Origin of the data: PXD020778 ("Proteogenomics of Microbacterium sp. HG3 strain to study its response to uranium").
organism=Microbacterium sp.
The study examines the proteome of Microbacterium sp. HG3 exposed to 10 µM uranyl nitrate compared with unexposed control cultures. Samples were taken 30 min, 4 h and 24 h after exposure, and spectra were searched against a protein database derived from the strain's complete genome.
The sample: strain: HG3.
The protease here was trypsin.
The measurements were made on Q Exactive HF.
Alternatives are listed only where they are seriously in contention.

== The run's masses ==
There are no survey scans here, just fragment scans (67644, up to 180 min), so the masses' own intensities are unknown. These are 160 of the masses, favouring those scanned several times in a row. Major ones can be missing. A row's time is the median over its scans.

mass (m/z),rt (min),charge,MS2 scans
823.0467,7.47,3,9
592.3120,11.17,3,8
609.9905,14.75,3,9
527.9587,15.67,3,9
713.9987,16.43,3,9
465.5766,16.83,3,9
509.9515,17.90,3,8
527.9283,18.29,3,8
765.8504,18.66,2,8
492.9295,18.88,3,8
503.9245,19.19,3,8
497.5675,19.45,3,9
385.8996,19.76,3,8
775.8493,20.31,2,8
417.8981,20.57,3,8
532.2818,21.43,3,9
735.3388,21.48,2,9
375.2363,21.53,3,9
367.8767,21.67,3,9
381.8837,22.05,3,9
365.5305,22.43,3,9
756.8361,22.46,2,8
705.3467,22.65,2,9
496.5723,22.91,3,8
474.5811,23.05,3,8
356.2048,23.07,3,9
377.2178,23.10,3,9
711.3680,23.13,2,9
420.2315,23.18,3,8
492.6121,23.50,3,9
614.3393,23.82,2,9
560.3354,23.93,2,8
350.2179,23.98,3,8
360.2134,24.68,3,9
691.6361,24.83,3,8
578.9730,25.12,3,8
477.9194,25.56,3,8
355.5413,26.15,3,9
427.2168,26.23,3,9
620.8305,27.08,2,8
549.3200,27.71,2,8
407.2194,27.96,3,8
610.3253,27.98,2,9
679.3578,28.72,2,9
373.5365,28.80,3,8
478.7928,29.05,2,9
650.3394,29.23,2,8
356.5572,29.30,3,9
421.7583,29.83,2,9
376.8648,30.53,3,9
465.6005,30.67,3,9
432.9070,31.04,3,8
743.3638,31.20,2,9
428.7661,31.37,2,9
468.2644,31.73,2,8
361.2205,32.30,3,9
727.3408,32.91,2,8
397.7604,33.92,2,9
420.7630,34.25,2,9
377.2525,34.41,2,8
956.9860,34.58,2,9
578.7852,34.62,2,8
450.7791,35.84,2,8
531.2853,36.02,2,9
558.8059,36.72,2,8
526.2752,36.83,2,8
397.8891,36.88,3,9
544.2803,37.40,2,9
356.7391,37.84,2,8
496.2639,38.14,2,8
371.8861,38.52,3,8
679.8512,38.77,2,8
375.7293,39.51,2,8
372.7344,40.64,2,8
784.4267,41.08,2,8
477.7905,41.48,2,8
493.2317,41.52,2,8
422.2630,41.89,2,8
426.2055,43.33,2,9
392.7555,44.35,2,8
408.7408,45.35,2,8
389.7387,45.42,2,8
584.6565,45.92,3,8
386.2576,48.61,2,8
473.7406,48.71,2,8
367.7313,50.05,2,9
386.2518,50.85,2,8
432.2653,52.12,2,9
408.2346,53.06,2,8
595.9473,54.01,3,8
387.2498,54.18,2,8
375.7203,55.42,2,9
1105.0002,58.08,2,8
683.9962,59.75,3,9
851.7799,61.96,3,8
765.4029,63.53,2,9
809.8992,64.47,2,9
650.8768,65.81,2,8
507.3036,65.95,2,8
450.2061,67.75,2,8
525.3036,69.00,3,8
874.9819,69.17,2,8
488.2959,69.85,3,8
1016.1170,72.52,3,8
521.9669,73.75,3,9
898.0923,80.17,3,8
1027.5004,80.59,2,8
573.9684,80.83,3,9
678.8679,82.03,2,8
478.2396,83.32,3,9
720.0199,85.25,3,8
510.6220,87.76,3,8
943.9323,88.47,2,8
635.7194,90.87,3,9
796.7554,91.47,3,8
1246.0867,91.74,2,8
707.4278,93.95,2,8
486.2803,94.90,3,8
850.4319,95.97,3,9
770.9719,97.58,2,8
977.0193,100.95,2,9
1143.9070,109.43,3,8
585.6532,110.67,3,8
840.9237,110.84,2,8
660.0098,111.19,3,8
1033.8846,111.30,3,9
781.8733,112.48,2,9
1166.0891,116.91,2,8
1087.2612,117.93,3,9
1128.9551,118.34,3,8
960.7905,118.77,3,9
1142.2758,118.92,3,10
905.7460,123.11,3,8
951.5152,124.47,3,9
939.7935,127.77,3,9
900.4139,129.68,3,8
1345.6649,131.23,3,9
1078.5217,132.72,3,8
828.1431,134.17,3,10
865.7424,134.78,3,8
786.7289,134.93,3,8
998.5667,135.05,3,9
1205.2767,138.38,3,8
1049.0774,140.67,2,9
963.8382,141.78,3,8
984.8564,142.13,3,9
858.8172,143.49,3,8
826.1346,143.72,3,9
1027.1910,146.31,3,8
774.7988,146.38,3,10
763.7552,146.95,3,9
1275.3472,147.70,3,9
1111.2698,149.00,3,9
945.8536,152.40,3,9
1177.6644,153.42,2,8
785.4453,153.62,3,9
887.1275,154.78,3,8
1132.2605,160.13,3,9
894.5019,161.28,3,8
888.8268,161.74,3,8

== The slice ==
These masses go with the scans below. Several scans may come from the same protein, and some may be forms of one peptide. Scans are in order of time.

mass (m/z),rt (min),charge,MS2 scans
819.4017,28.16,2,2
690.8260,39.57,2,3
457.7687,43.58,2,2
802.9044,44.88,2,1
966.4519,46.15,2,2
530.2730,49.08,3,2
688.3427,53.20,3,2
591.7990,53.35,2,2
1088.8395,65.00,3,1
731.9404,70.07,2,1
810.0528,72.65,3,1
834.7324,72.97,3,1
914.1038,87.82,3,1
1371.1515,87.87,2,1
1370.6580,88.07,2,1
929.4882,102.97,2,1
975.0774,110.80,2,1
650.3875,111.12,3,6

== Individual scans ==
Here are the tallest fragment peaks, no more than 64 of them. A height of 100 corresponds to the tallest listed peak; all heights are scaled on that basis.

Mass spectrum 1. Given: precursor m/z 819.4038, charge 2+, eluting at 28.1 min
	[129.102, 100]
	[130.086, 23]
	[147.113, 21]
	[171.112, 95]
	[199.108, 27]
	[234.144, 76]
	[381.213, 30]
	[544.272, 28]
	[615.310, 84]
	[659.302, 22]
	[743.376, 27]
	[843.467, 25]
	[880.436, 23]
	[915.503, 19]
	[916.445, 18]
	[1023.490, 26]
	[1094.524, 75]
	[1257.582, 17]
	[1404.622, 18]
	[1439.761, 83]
Peak identities: 147.113: y1, 234.144: y2, 381.213: y3, 544.272: y4, 659.302: y5, 1023.490: y9, 615.310: b5, 743.376: b7, 880.436: b8, 1094.524: b10, 1257.582: b11, 129.102: y1-H2O, 130.086: y1-NH3
Assignment: TRELDGAHVDYFSK
Est. probability: 0.99

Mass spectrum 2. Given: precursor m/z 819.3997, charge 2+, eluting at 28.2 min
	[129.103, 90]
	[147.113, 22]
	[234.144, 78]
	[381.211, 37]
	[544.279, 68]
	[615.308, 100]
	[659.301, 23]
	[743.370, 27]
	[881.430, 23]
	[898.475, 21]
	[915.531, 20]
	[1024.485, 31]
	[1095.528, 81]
Same precursor as scan 1 and at about the same time. Recurring here: that scan's b5, b7, y1, y2, y3, y4 and y5.
Peak identities: 147.113: y1, 234.144: y2, 381.211: y3, 544.279: y4, 659.301: y5, 615.308: b5, 743.370: b7, 129.103: y1-H2O
Assignment: TRELDGAHVDYFSK
Est. probability: 0.99

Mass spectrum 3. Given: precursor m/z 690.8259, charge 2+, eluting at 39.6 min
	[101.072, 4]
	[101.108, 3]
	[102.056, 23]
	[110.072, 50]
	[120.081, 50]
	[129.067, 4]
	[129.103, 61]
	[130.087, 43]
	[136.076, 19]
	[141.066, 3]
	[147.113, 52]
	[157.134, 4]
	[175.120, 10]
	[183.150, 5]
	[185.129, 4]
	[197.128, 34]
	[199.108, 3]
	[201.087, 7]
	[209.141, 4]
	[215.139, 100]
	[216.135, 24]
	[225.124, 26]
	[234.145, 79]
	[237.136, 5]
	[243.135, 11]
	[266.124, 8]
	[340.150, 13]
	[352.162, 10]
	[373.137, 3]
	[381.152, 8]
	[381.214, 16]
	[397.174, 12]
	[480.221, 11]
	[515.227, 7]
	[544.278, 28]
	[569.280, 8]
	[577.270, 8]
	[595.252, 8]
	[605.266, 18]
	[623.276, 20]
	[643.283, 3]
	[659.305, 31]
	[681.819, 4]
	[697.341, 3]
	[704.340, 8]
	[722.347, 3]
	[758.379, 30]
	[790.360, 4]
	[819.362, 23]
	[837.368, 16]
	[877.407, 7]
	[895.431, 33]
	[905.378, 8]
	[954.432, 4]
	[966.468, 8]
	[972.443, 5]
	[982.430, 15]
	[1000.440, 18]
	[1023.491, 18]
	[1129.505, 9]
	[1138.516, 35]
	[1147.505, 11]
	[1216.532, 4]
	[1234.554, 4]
Relative to scan 2, this peptide measures about 257.15 Da lighter. Recurring here: that scan's y1, y2, y3, y4 and y5.
Peak identities: 147.113: y1, 234.145: y2, 381.214: y3, 544.278: y4, 659.305: y5, 758.379: y6, 895.431: y7, 966.468: y8, 1023.491: y9, 1138.516: y10, 243.135: b2, 623.276: b6, 722.347: b7, 837.368: b8, 1000.440: b9, 1147.505: b10, 129.103: y1-H2O, 130.087: y1-NH3, 216.135: y2-H2O, 225.124: b2-H2O, 340.150: b3-H2O, 397.174: b4-H2O, 605.266: b6-H2O, 704.340: b7-H2O, 819.362: b8-H2O, 982.430: b9-H2O, 1129.505: b10-H2O, 1216.532: b11-H2O, 102.056: a1, 215.139: a2, 972.443: a9, 681.819: prec-H2O++, 101.072: internal GA-CO, 129.067: internal GA, 209.141: internal HV-CO, 237.136: internal HV, 266.124: internal GAH, 352.162: internal HVD, 381.152: internal DGAH, 515.227: internal HVDY, 101.108: imm. K, 110.072: imm. H, 120.081: imm. F, 136.076: imm. Y
Assignment: ELDGAHVDYFSK
Est. probability: 0.99

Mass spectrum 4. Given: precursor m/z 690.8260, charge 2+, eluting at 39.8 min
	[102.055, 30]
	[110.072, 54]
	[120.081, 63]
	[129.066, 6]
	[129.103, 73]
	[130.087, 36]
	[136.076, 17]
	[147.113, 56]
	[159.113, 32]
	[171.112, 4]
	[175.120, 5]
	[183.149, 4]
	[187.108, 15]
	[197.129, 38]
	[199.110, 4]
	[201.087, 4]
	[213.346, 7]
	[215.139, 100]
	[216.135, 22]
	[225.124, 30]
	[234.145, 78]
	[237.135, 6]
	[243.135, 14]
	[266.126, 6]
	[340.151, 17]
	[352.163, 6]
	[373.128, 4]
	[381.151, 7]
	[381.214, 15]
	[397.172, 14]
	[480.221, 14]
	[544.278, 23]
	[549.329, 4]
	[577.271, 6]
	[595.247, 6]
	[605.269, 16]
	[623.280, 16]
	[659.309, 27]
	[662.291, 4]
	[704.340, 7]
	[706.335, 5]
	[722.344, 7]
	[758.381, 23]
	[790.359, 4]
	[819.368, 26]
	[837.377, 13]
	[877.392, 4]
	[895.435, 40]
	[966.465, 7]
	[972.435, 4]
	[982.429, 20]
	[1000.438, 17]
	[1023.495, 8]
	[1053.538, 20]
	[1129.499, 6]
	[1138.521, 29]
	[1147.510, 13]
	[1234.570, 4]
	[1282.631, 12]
The same precursor as scan 3 and at about the same time. Recurring here: that scan's y3, y4, y5, y6, y7, y8, y9 and y10.
Peak identities: 147.113: y1, 234.145: y2, 381.214: y3, 544.278: y4, 659.309: y5, 758.381: y6, 895.435: y7, 966.465: y8, 1023.495: y9, 1138.521: y10, 243.135: b2, 623.280: b6, 722.344: b7, 837.377: b8, 1000.438: b9, 1147.510: b10, 129.103: y1-H2O, 130.087: y1-NH3, 216.135: y2-H2O, 1234.570: y11-NH3, 225.124: b2-H2O, 340.151: b3-H2O, 397.172: b4-H2O, 605.269: b6-H2O, 704.340: b7-H2O, 819.368: b8-H2O, 982.429: b9-H2O, 1129.499: b10-H2O, 102.055: a1, 215.139: a2, 129.066: internal GA, 237.135: internal HV, 266.126: internal GAH, 352.163: internal HVD, 381.151: internal DGAH, 110.072: imm. H, 120.081: imm. F, 136.076: imm. Y
Assignment: ELDGAHVDYFSK
Est. probability: 0.99

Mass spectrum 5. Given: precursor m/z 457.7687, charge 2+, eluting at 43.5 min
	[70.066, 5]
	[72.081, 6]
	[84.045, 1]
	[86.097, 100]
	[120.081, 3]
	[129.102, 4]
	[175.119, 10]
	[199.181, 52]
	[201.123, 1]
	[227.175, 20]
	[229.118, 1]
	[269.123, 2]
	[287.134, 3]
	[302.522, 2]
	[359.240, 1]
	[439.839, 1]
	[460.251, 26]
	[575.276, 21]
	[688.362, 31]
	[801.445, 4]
Peak identities: 175.119: y1, 460.251: y4, 575.276: y5, 688.362: y6, 801.445: y7, 227.175: b2, 287.134: y2-NH3, 199.181: a2, 201.123: internal ID-CO, 229.118: internal ID, 72.081: imm. V, 84.045: imm. E-H2O, 86.097: imm. L/I
Assignment: LLIDGVER
Est. probability: 0.90

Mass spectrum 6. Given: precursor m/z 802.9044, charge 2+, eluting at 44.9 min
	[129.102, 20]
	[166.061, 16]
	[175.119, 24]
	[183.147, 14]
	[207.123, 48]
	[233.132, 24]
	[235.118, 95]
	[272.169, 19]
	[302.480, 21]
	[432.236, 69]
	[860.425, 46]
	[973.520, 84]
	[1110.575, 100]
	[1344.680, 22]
Peak identities: 175.119: y1, 432.236: y3, 860.425: y7, 1110.575: y9, 1344.680: y11, 233.132: a2, 207.123: internal PH-CO, 235.118: internal PH
Assignment: M[Oxidation]LPHHIEALDAWR
Est. probability: 0.99

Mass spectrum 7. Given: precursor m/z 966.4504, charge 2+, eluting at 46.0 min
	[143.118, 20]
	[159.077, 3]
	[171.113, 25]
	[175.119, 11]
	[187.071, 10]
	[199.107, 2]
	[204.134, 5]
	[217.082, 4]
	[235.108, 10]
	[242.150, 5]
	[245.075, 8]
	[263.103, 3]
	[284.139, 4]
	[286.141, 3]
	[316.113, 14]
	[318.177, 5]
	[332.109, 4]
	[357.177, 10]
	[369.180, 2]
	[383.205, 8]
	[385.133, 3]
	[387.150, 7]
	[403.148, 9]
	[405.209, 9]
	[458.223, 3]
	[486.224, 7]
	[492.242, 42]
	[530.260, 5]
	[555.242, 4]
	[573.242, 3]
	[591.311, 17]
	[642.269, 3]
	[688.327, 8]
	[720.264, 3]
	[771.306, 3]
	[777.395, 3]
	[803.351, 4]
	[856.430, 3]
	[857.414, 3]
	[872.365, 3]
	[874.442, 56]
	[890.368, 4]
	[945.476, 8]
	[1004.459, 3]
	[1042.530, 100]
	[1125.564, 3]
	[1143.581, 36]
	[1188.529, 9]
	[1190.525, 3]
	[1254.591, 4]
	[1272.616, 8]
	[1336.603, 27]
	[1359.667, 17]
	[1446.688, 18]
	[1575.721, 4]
Peak identities: 204.134: y2, 318.177: y3, 405.209: y4, 492.242: y5, 591.311: y6, 777.395: y7, 874.442: y8, 945.476: y9, 1042.530: y10, 1143.581: y11, 1272.616: y12, 1359.667: y13, 1446.688: y14, 1575.721: y15, 171.113: b2, 242.150: b3, 357.177: b4, 486.224: b5, 890.368: b9, 856.430: y8-H2O, 857.414: y8-NH3, 1125.564: y11-H2O, 555.242: b6-H2O, 642.269: b7-H2O, 872.365: b9-H2O, 143.118: a2, 458.223: a5, 159.077: internal AD-CO, 187.071: internal AD, 199.107: internal TP, 217.082: internal ES, 245.075: internal DE, 284.139: internal PW, 286.141: internal VAD, 316.113: internal ADE, 332.109: internal DES, 383.205: internal PWV, 403.148: internal ADES
Assignment: AVADESSETPAPWVSSNGK
Est. probability: 0.99

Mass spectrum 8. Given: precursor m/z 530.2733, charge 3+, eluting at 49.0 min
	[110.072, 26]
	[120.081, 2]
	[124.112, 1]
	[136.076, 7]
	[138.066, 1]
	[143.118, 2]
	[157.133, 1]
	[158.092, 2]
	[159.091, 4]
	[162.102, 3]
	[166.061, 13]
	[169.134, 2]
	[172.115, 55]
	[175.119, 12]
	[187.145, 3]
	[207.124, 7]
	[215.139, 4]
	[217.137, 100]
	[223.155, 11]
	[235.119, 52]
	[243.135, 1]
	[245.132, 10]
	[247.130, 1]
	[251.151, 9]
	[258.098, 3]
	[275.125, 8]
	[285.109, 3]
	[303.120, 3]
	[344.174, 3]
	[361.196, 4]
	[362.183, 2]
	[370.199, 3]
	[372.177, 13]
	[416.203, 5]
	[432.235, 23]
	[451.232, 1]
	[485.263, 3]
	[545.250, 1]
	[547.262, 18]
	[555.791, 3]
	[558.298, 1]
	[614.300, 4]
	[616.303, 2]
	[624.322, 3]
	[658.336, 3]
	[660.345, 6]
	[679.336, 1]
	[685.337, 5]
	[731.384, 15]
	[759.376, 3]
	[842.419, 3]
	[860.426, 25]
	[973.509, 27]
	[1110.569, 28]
Relative to scan 6, this peptide measures about 16.00 Da lighter. Recurring here: scan 6's y1, y3, y7 and y9.
Peak identities: 175.119: y1, 361.196: y2, 432.235: y3, 547.262: y4, 660.345: y5, 731.384: y6, 860.426: y7, 973.509: y8, 1110.569: y9, 555.791: y9++, 624.322: y10++, 245.132: b2, 616.303: b5, 158.092: y1-NH3, 344.174: y2-NH3, 842.419: y7-H2O, 217.137: a2, 207.124: internal PH-CO, 215.139: internal IE-CO, 223.155: internal HI-CO, 235.119: internal PH, 243.135: internal IE, 247.130: internal HH-CO, 251.151: internal HI, 275.125: internal HH, 372.177: internal PHH, 451.232: internal HIEA, 485.263: internal LPHH, 614.300: internal PHHIE, 685.337: internal PHHIEA, 110.072: imm. H, 159.091: imm. W
Assignment: MLPHHIEALDAWR
Est. probability: 0.99

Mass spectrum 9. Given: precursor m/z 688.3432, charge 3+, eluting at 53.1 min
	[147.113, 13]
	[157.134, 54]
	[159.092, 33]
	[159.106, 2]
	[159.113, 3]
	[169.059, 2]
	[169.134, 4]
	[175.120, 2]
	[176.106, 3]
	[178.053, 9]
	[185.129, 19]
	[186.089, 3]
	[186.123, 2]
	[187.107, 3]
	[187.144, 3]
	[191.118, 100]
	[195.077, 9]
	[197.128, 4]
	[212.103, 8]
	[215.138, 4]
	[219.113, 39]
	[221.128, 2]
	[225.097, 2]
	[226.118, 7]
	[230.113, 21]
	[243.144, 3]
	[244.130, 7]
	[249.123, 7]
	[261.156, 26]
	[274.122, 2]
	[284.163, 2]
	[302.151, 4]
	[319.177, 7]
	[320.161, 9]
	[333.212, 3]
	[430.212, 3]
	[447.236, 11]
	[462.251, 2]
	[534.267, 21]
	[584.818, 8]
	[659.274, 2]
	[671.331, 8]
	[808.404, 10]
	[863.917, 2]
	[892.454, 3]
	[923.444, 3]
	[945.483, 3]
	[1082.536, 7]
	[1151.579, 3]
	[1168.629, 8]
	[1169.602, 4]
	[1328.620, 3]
Peak identities: 147.113: y1, 261.156: y2, 447.236: y3, 534.267: y4, 671.331: y5, 1168.629: y9, 584.818: y9++, 808.404: y14++, 219.113: b2, 320.161: b3, 243.144: y2-H2O, 244.130: y2-NH3, 863.917: y15-NH3++, 302.151: b3-H2O, 430.212: b4-H2O, 191.118: a2, 186.089: internal QG, 212.103: internal TQ-H2O, 221.128: internal FT-CO, 225.097: internal HS, 230.113: internal TQ, 249.123: internal FT, 274.122: internal SW, 159.092: imm. W
Assignment: AFTQGGFADLREVHSWNK
Est. probability: 0.99

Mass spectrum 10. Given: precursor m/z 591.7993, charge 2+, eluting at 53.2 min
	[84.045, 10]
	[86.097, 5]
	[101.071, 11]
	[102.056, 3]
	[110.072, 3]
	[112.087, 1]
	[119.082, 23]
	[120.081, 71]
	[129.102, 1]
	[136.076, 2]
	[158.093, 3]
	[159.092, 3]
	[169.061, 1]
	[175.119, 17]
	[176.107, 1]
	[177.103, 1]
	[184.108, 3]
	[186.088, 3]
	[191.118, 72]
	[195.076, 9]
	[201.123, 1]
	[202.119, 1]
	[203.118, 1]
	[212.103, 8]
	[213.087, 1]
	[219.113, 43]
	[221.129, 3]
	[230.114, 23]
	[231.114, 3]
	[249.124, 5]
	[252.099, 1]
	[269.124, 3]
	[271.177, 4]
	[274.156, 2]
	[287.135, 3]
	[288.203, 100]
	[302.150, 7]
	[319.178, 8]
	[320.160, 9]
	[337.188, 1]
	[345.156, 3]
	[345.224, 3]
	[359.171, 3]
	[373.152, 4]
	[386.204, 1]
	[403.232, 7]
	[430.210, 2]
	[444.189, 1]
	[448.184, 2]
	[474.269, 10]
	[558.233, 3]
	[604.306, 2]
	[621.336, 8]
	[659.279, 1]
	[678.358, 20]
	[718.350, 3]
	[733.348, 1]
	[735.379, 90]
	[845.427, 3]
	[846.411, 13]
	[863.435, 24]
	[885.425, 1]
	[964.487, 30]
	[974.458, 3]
Against scan 9, the neutral mass is about 880.42 Da lighter. Recurring here: scan 9's b2 and b3. Moved by the same mass: scan 9's y9 to 288.203 (y2 here).
Peak identities: 175.119: y1, 288.203: y2, 403.232: y3, 474.269: y4, 621.336: y5, 678.358: y6, 735.379: y7, 863.435: y8, 964.487: y9, 219.113: b2, 320.160: b3, 158.093: y1-NH3, 271.177: y2-NH3, 386.204: y3-NH3, 604.306: y5-NH3, 718.350: y7-NH3, 845.427: y8-H2O, 846.411: y8-NH3, 302.150: b3-H2O, 430.210: b4-H2O, 191.118: a2, 186.088: internal QG, 202.119: internal TQ-CO, 212.103: internal TQ-H2O, 221.129: internal FT-CO, 230.114: internal TQ, 231.114: internal FT-H2O, 249.124: internal FT, 269.124: internal TQG-H2O, 287.135: internal TQG, 84.045: imm. Q-NH3, 86.097: imm. L/I, 101.071: imm. Q, 112.087: imm. R-NH3, 120.081: imm. F
Assignment: AFTQGGFADLR
Est. probability: 0.99

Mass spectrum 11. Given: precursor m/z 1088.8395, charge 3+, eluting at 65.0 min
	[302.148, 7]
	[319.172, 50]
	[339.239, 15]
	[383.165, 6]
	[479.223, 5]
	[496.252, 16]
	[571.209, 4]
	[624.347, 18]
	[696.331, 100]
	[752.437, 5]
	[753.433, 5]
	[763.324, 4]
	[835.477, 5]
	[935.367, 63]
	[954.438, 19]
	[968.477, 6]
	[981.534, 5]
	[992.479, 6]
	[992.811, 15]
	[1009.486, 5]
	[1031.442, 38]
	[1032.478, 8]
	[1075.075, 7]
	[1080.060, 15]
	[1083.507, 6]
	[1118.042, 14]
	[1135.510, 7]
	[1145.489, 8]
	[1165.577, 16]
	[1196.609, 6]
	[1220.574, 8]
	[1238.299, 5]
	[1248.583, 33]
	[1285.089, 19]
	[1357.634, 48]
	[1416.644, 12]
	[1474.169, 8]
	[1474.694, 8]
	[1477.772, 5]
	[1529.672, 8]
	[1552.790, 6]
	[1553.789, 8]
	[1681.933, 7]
Peak identities: 319.172: y3, 696.331: y6, 1031.442: y9, 1145.489: y10, 1357.634: y12, 1529.672: y14, 1165.577: y21++, 992.479: y27+++, 763.324: b7, 935.367: b9, 1248.583: b12, 1416.644: b14, 954.438: b18++, 1285.089: b24++, 302.148: y3-NH3, 1220.574: a12, 992.811: y27+++ iso1
Assignment: SSDSETRGDVTLPAYRGDIVNGYDFTEGSR
Est. probability: 0.90

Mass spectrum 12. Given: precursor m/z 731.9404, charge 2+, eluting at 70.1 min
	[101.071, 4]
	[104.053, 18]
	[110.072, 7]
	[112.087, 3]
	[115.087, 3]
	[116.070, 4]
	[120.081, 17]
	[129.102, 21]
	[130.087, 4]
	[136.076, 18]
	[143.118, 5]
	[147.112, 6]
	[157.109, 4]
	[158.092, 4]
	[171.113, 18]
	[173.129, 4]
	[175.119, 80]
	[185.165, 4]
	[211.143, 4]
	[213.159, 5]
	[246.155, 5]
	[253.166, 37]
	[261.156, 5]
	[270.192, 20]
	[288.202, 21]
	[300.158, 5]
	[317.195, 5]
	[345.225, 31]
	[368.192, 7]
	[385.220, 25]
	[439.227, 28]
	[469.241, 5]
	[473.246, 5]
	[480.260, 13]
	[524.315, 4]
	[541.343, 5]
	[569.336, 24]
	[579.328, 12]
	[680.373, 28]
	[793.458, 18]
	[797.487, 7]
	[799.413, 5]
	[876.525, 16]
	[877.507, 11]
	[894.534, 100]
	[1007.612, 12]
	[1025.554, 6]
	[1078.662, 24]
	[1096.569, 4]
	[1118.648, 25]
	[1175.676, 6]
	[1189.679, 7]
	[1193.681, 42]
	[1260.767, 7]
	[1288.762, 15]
Peak identities: 175.119: y1, 345.225: y3, 797.487: y7, 894.534: y8, 1007.612: y9, 1078.662: y10, 1193.681: y11, 270.192: b2, 385.220: b3, 569.336: b5, 876.525: b8, 1118.648: b10, 1189.679: b11, 1288.762: b12, 157.109: y1-H2O, 158.092: y1-NH3, 877.507: y8-NH3, 1175.676: y11-H2O, 253.166: b2-NH3, 368.192: b3-NH3, 439.227: b4-NH3, 541.343: a5, 1260.767: a12, 143.118: internal AV-CO, 171.113: internal AV, 211.143: internal LP, 112.087: imm. R-NH3
Assignment: IRDALPPLLEAVR
Est. probability: 0.99

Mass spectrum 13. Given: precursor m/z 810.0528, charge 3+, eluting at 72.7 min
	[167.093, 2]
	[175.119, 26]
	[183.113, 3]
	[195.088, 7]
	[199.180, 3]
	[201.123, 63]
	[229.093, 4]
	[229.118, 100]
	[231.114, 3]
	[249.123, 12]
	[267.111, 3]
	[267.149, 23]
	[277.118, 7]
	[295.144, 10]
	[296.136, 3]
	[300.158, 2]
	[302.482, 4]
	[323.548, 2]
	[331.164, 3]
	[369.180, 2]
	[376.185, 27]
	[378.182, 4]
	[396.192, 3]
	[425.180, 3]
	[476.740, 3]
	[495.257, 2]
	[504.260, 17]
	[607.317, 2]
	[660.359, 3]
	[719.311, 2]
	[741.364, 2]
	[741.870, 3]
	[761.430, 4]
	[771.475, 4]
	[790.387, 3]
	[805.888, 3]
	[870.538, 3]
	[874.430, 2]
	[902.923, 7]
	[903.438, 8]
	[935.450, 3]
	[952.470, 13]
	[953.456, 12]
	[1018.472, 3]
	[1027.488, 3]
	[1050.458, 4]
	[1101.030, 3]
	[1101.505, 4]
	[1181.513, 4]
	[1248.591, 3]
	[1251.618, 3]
Peak identities: 175.119: y1, 504.260: y4, 660.359: y5, 952.470: y7, 476.740: y7++, 741.364: y12++, 805.888: y13++, 874.430: y14++, 902.923: y15++, 953.456: y16++, 229.118: b2, 376.185: b3, 935.450: y7-NH3, 1050.458: y8-NH3, 1181.513: y9-NH3, 1018.472: y17-NH3++, 201.123: a2, 167.093: internal GH-CO, 195.088: internal GH, 231.114: internal FT-H2O, 249.123: internal FT, 267.111: internal HE, 267.149: internal FF-CO, 277.118: internal EF, 295.144: internal FF, 296.136: internal TGH, 300.158: internal EGL, 378.182: internal FFT-H2O, 396.192: internal FFT, 425.180: internal TGHE, 741.870: y12++ iso1
Assignment: VEFFTGHEGLLMDYERPMTR
Est. probability: 0.99

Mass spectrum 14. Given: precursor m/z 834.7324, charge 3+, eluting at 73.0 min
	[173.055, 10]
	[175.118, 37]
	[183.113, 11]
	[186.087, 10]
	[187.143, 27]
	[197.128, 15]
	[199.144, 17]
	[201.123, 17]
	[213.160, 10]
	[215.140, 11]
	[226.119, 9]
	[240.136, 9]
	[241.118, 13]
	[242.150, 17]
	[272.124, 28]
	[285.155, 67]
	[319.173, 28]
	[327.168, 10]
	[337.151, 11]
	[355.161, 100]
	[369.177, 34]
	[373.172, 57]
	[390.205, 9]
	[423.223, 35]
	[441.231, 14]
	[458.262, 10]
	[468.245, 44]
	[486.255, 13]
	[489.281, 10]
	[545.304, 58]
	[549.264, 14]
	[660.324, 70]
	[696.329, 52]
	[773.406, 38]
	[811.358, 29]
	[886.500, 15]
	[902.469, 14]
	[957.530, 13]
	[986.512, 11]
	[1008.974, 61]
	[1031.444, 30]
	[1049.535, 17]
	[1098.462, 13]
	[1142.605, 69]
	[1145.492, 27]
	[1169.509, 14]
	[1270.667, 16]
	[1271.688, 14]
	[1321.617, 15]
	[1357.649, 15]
Relative to scan 11, this peptide measures about 762.32 Da lighter. The peaks in common include scan 11's y3, y6, y9, y10 and y12. Shifted by that mass: scan 11's b12 to 486.255 (b5 here).
Peak identities: 175.118: y1, 319.173: y3, 549.264: y5, 696.329: y6, 811.358: y7, 1031.444: y9, 1145.492: y10, 1357.649: y12, 1008.974: y18++, 173.055: b2, 272.124: b3, 373.172: b4, 486.255: b5, 355.161: b4-H2O, 468.245: b5-H2O, 458.262: a5, 183.113: internal VT-H2O, 187.143: internal TL-CO, 197.128: internal TL-H2O, 201.123: internal VT, 213.160: internal IV, 215.140: internal TL
Assignment: GDVTLPAYRGDIVNGYDFTEGSR
Est. probability: 0.99

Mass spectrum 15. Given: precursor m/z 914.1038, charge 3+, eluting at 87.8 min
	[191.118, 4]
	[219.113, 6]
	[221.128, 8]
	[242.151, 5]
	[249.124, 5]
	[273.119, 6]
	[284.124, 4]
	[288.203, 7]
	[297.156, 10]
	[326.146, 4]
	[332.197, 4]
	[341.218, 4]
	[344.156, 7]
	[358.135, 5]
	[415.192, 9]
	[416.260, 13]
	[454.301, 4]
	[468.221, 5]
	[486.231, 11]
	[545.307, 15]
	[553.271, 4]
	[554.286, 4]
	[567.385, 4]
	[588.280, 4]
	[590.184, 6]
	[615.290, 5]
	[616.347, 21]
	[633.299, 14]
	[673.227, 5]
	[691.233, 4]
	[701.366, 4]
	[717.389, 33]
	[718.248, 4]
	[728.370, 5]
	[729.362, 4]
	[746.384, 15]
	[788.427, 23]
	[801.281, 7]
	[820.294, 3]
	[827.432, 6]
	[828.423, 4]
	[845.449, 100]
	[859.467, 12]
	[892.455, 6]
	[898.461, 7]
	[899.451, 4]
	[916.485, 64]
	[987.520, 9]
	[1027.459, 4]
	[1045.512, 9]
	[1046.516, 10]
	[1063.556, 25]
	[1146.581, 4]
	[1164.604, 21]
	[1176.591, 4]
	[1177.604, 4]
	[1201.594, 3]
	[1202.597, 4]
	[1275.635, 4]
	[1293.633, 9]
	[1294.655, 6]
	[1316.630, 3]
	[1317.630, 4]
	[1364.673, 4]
Peak identities: 288.203: y2, 416.260: y3, 545.307: y4, 616.347: y5, 717.389: y6, 788.427: y7, 845.449: y8, 916.485: y9, 1063.556: y10, 1164.604: y11, 1293.633: y12, 1364.673: y13, 415.192: b5, 486.231: b6, 633.299: b7, 746.384: b8, 859.467: b9, 987.520: b10, 827.432: y8-H2O, 828.423: y8-NH3, 899.451: y9-NH3, 1046.516: y10-NH3, 1146.581: y11-H2O, 1275.635: y12-H2O, 1045.512: y20-H2O++, 468.221: b6-H2O, 615.290: b7-H2O, 728.370: b8-H2O, 729.362: b8-NH3, 191.118: internal AF-CO, 219.113: internal AF, 221.128: internal TF-CO, 242.151: internal LQ, 249.124: internal TF, 273.119: internal SGQ, 332.197: internal AFL, 344.156: internal ASGQ, 358.135: internal QGGD
Assignment: AASGQAFLLQGGDC[Carbamidomethyl]AETFAGATAEQIR
Est. probability: 0.99

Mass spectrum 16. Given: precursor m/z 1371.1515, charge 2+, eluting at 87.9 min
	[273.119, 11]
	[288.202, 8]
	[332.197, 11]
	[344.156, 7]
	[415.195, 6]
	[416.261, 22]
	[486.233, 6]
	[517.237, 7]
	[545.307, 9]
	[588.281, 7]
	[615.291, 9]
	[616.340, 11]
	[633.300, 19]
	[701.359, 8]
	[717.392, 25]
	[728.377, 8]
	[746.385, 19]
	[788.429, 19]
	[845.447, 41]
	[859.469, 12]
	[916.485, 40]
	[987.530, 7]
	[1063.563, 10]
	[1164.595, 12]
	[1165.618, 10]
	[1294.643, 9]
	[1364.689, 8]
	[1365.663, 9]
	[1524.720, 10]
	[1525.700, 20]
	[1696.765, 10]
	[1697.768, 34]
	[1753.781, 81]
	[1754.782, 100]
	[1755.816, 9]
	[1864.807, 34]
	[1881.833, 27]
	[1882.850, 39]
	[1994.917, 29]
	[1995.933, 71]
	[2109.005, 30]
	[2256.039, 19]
Peak identities: 288.202: y2, 416.261: y3, 545.307: y4, 616.340: y5, 717.392: y6, 788.429: y7, 845.447: y8, 916.485: y9, 1063.563: y10, 1164.595: y11, 1364.689: y13, 1524.720: y14, 1696.765: y16, 1753.781: y17, 1881.833: y18, 1994.917: y19, 415.195: b5, 486.233: b6, 633.300: b7, 746.385: b8, 859.469: b9, 987.530: b10, 1864.807: y18-NH3, 615.291: b7-H2O, 728.377: b8-H2O, 273.119: internal SGQ, 332.197: internal AFL, 344.156: internal ASGQ, 1697.768: y16 iso1, 1754.782: y17 iso1, 1882.850: y18 iso1, 1995.933: y19 iso1
Assignment: AASGQAFLLQGGDC[Carbamidomethyl]AETFAGATAEQIR via the M+1 peak
Est. probability: 0.60
Also possible: AASGQAFLLQ[Deamidated]GGDC[Carbamidomethyl]AETFAGATAEQIR, 0.05; another sequence or form, 0.35
Either deamidation, or the instrument picked a heavier isotope.

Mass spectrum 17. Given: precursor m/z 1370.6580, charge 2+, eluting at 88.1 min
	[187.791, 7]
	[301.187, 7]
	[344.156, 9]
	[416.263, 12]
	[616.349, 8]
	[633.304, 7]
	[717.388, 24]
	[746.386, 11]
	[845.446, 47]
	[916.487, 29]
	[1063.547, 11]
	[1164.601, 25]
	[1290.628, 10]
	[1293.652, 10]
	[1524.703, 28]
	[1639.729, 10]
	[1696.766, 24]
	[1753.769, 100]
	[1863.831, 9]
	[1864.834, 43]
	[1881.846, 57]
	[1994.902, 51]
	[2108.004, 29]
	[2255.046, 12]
The same neutral mass as scan 15, at another charge and at about the same time. The peaks in common include that scan's y3, y5, y6, y8, y9, y10, y11 and y12.
Peak identities: 416.263: y3, 616.349: y5, 717.388: y6, 845.446: y8, 916.487: y9, 1063.547: y10, 1164.601: y11, 1293.652: y12, 1524.703: y14, 1639.729: y15, 1696.766: y16, 1753.769: y17, 1881.846: y18, 1994.902: y19, 2108.004: y20, 2255.046: y21, 633.304: b7, 746.386: b8, 1863.831: y18-H2O, 1864.834: y18-NH3, 1290.628: y25-H2O++, 344.156: internal ASGQ
Assignment: AASGQAFLLQGGDC[Carbamidomethyl]AETFAGATAEQIR
Est. probability: 0.99

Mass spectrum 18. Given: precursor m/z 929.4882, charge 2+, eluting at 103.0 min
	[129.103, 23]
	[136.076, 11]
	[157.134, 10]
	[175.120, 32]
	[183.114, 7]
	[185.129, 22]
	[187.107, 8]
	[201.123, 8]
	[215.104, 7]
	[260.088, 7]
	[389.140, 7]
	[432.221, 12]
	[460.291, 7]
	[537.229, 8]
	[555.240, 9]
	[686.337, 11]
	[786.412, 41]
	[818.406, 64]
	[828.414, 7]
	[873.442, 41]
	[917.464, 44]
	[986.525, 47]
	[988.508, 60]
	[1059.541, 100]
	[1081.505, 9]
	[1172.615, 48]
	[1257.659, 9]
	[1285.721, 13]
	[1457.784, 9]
Peak identities: 175.120: y1, 432.221: y4, 818.406: y8, 917.464: y9, 988.508: y10, 1059.541: y11, 1172.615: y12, 1285.721: y13, 1457.784: y15, 185.129: b2, 686.337: b7, 828.414: y17-H2O++, 555.240: b6-H2O, 157.134: a2, 187.107: internal VS, 260.088: internal SGD
Assignment: LAESGDLLAAVSALDEAGR
Est. probability: 0.90
Likely co-fragmented peptide: MDSLLTSTYSSETLDGVLSPNDTLAR (3+), giving 460.291: y4, 786.412: y7, 873.442: y8, 986.525: y9

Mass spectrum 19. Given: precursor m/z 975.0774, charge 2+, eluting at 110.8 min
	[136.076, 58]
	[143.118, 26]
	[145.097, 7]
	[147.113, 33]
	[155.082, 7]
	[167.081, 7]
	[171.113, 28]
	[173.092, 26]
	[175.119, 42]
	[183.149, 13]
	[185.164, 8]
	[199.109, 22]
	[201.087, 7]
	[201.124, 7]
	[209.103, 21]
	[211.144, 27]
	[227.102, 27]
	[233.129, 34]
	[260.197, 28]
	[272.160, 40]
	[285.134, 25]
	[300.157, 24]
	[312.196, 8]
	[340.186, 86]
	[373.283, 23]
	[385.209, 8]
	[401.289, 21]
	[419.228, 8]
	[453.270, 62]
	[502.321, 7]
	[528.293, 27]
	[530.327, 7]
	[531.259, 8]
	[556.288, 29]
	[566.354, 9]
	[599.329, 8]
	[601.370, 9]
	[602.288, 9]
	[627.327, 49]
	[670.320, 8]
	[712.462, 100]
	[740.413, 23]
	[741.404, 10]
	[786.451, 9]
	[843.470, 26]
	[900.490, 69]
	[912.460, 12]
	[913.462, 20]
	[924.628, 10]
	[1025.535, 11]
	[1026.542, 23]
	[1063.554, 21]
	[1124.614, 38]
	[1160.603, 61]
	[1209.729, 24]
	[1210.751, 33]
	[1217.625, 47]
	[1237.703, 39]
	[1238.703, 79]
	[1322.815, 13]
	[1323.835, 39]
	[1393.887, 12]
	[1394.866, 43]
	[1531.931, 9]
Peak identities: 147.113: y1, 260.197: y2, 373.283: y3, 502.321: y4, 712.462: y6, 924.628: y8, 1209.729: y11, 1322.815: y12, 1393.887: y13, 173.092: b2, 272.160: b3, 419.228: b4, 556.288: b5, 627.327: b6, 740.413: b7, 912.460: b9, 1025.535: b10, 1124.614: b11, 1237.703: b12, 155.082: b2-H2O, 145.097: a2, 528.293: a5, 599.329: a6, 340.186: internal PLE, 385.209: internal GDIV, 453.270: internal IPLE, 566.354: internal PLELI
Assignment: TAVFHALGDIVIPLELIK
Est. probability: 0.99

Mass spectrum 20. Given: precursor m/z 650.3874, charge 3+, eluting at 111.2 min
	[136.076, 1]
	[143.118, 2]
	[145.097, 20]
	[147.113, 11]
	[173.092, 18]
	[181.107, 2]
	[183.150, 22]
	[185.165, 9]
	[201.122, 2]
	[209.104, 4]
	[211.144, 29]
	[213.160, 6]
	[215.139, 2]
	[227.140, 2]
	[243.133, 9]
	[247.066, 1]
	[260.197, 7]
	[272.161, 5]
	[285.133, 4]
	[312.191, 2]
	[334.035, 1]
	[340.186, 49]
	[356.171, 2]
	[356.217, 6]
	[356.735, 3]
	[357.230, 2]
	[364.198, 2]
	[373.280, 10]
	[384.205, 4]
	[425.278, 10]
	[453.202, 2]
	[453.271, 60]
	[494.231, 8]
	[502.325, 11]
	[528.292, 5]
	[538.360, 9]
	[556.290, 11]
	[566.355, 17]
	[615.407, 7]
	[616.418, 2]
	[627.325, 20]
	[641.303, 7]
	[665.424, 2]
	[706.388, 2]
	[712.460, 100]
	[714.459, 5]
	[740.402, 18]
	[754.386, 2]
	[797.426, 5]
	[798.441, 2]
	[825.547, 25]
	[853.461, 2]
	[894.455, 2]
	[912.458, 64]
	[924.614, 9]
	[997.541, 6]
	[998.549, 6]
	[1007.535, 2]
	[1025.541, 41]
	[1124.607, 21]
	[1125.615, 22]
The same neutral mass as scan 19, in a different charge state and at about the same time. The peaks in common include scan 19's b10, b11, y1, y2, y3, y4, y6 and y8.
Peak identities: 147.113: y1, 260.197: y2, 373.280: y3, 502.325: y4, 615.407: y5, 712.460: y6, 356.735: y6++, 825.547: y7, 924.614: y8, 173.092: b2, 272.161: b3, 556.290: b5, 627.325: b6, 797.426: b8, 912.458: b9, 1025.541: b10, 1124.607: b11, 894.455: b9-H2O, 1007.535: b10-H2O, 145.097: a2, 528.292: a5, 997.541: a10, 181.107: internal HA-CO, 183.150: internal IP-CO, 185.165: internal IV-CO, 209.104: internal HA, 211.144: internal IP, 213.160: internal IV, 215.139: internal LE-CO, 243.133: internal LE, 285.133: internal FH, 340.186: internal PLE, 356.171: internal FHA, 356.217: internal LEL, 384.205: internal VFH, 453.271: internal IPLE, 566.355: internal PLELI, 998.549: a10 iso1, 1125.615: b11 iso1
Assignment: TAVFHALGDIVIPLELIK
Est. probability: 0.99

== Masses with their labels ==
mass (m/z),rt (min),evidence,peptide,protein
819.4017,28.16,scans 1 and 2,TRELDGAHVDYFSK,3-deoxy-7-phosphoheptulonate synthase class II (A0ACD4B9R7)
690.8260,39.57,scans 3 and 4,ELDGAHVDYFSK,3-deoxy-7-phosphoheptulonate synthase class II (A0ACD4B9R7)
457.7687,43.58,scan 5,LLIDGVER,DUF4097 domain-containing protein (A0AAD3X0Q0)
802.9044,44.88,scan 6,M[Oxidation]LPHHIEALDAWR,3-deoxy-7-phosphoheptulonate synthase class II (A0ACD4B9R7)
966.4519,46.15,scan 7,AVADESSETPAPWVSSNGK,-
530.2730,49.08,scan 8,MLPHHIEALDAWR,3-deoxy-7-phosphoheptulonate synthase class II (A0ACD4B9R7)
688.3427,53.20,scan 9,AFTQGGFADLREVHSWNK,3-deoxy-7-phosphoheptulonate synthase class II (A0ACD4B9R7)
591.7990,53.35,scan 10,AFTQGGFADLR,3-deoxy-7-phosphoheptulonate synthase class II (A0ACD4B9R7)
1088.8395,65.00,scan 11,SSDSETRGDVTLPAYRGDIVNGYDFTEGSR,3-deoxy-7-phosphoheptulonate synthase class II (A0ACD4B9R7)
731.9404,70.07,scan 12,IRDALPPLLEAVR,3-deoxy-7-phosphoheptulonate synthase class II (A0ACD4B9R7)
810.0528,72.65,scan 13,VEFFTGHEGLLMDYERPMTR,3-deoxy-7-phosphoheptulonate synthase class II (A0ACD4B9R7)
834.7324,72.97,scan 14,GDVTLPAYRGDIVNGYDFTEGSR,3-deoxy-7-phosphoheptulonate synthase class II (A0ACD4B9R7)
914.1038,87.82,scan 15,AASGQAFLLQGGDC[Carbamidomethyl]AETFAGATAEQIR,3-deoxy-7-phosphoheptulonate synthase class II (A0ACD4B9R7)
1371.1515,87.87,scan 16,AASGQAFLLQGGDC[Carbamidomethyl]AETFAGATAEQIR via the M+1 peak (uncertain),"3-deoxy-7-phosphoheptulonate synthase class II (A0ACD4B9R7), if the peptide is right"
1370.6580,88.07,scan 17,AASGQAFLLQGGDC[Carbamidomethyl]AETFAGATAEQIR,3-deoxy-7-phosphoheptulonate synthase class II (A0ACD4B9R7)
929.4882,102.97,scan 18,LAESGDLLAAVSALDEAGR,-
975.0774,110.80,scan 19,TAVFHALGDIVIPLELIK,-
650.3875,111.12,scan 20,TAVFHALGDIVIPLELIK,-

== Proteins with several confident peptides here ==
- Scans 1, 2, 3, 4, 6, 8, 9, 10, 11, 12, 13, 14, 15 and 17: 10 peptides of 3-deoxy-7-phosphoheptulonate synthase class II (NMQ05_07105, A0ACD4B9R7, Microbacterium maritypicum). These scans cover residues 1-13, 58-84, 120-149, 172-189, 227-246, 268-281 and 326-338 of its 446 residues. Scan 16 may belong here too.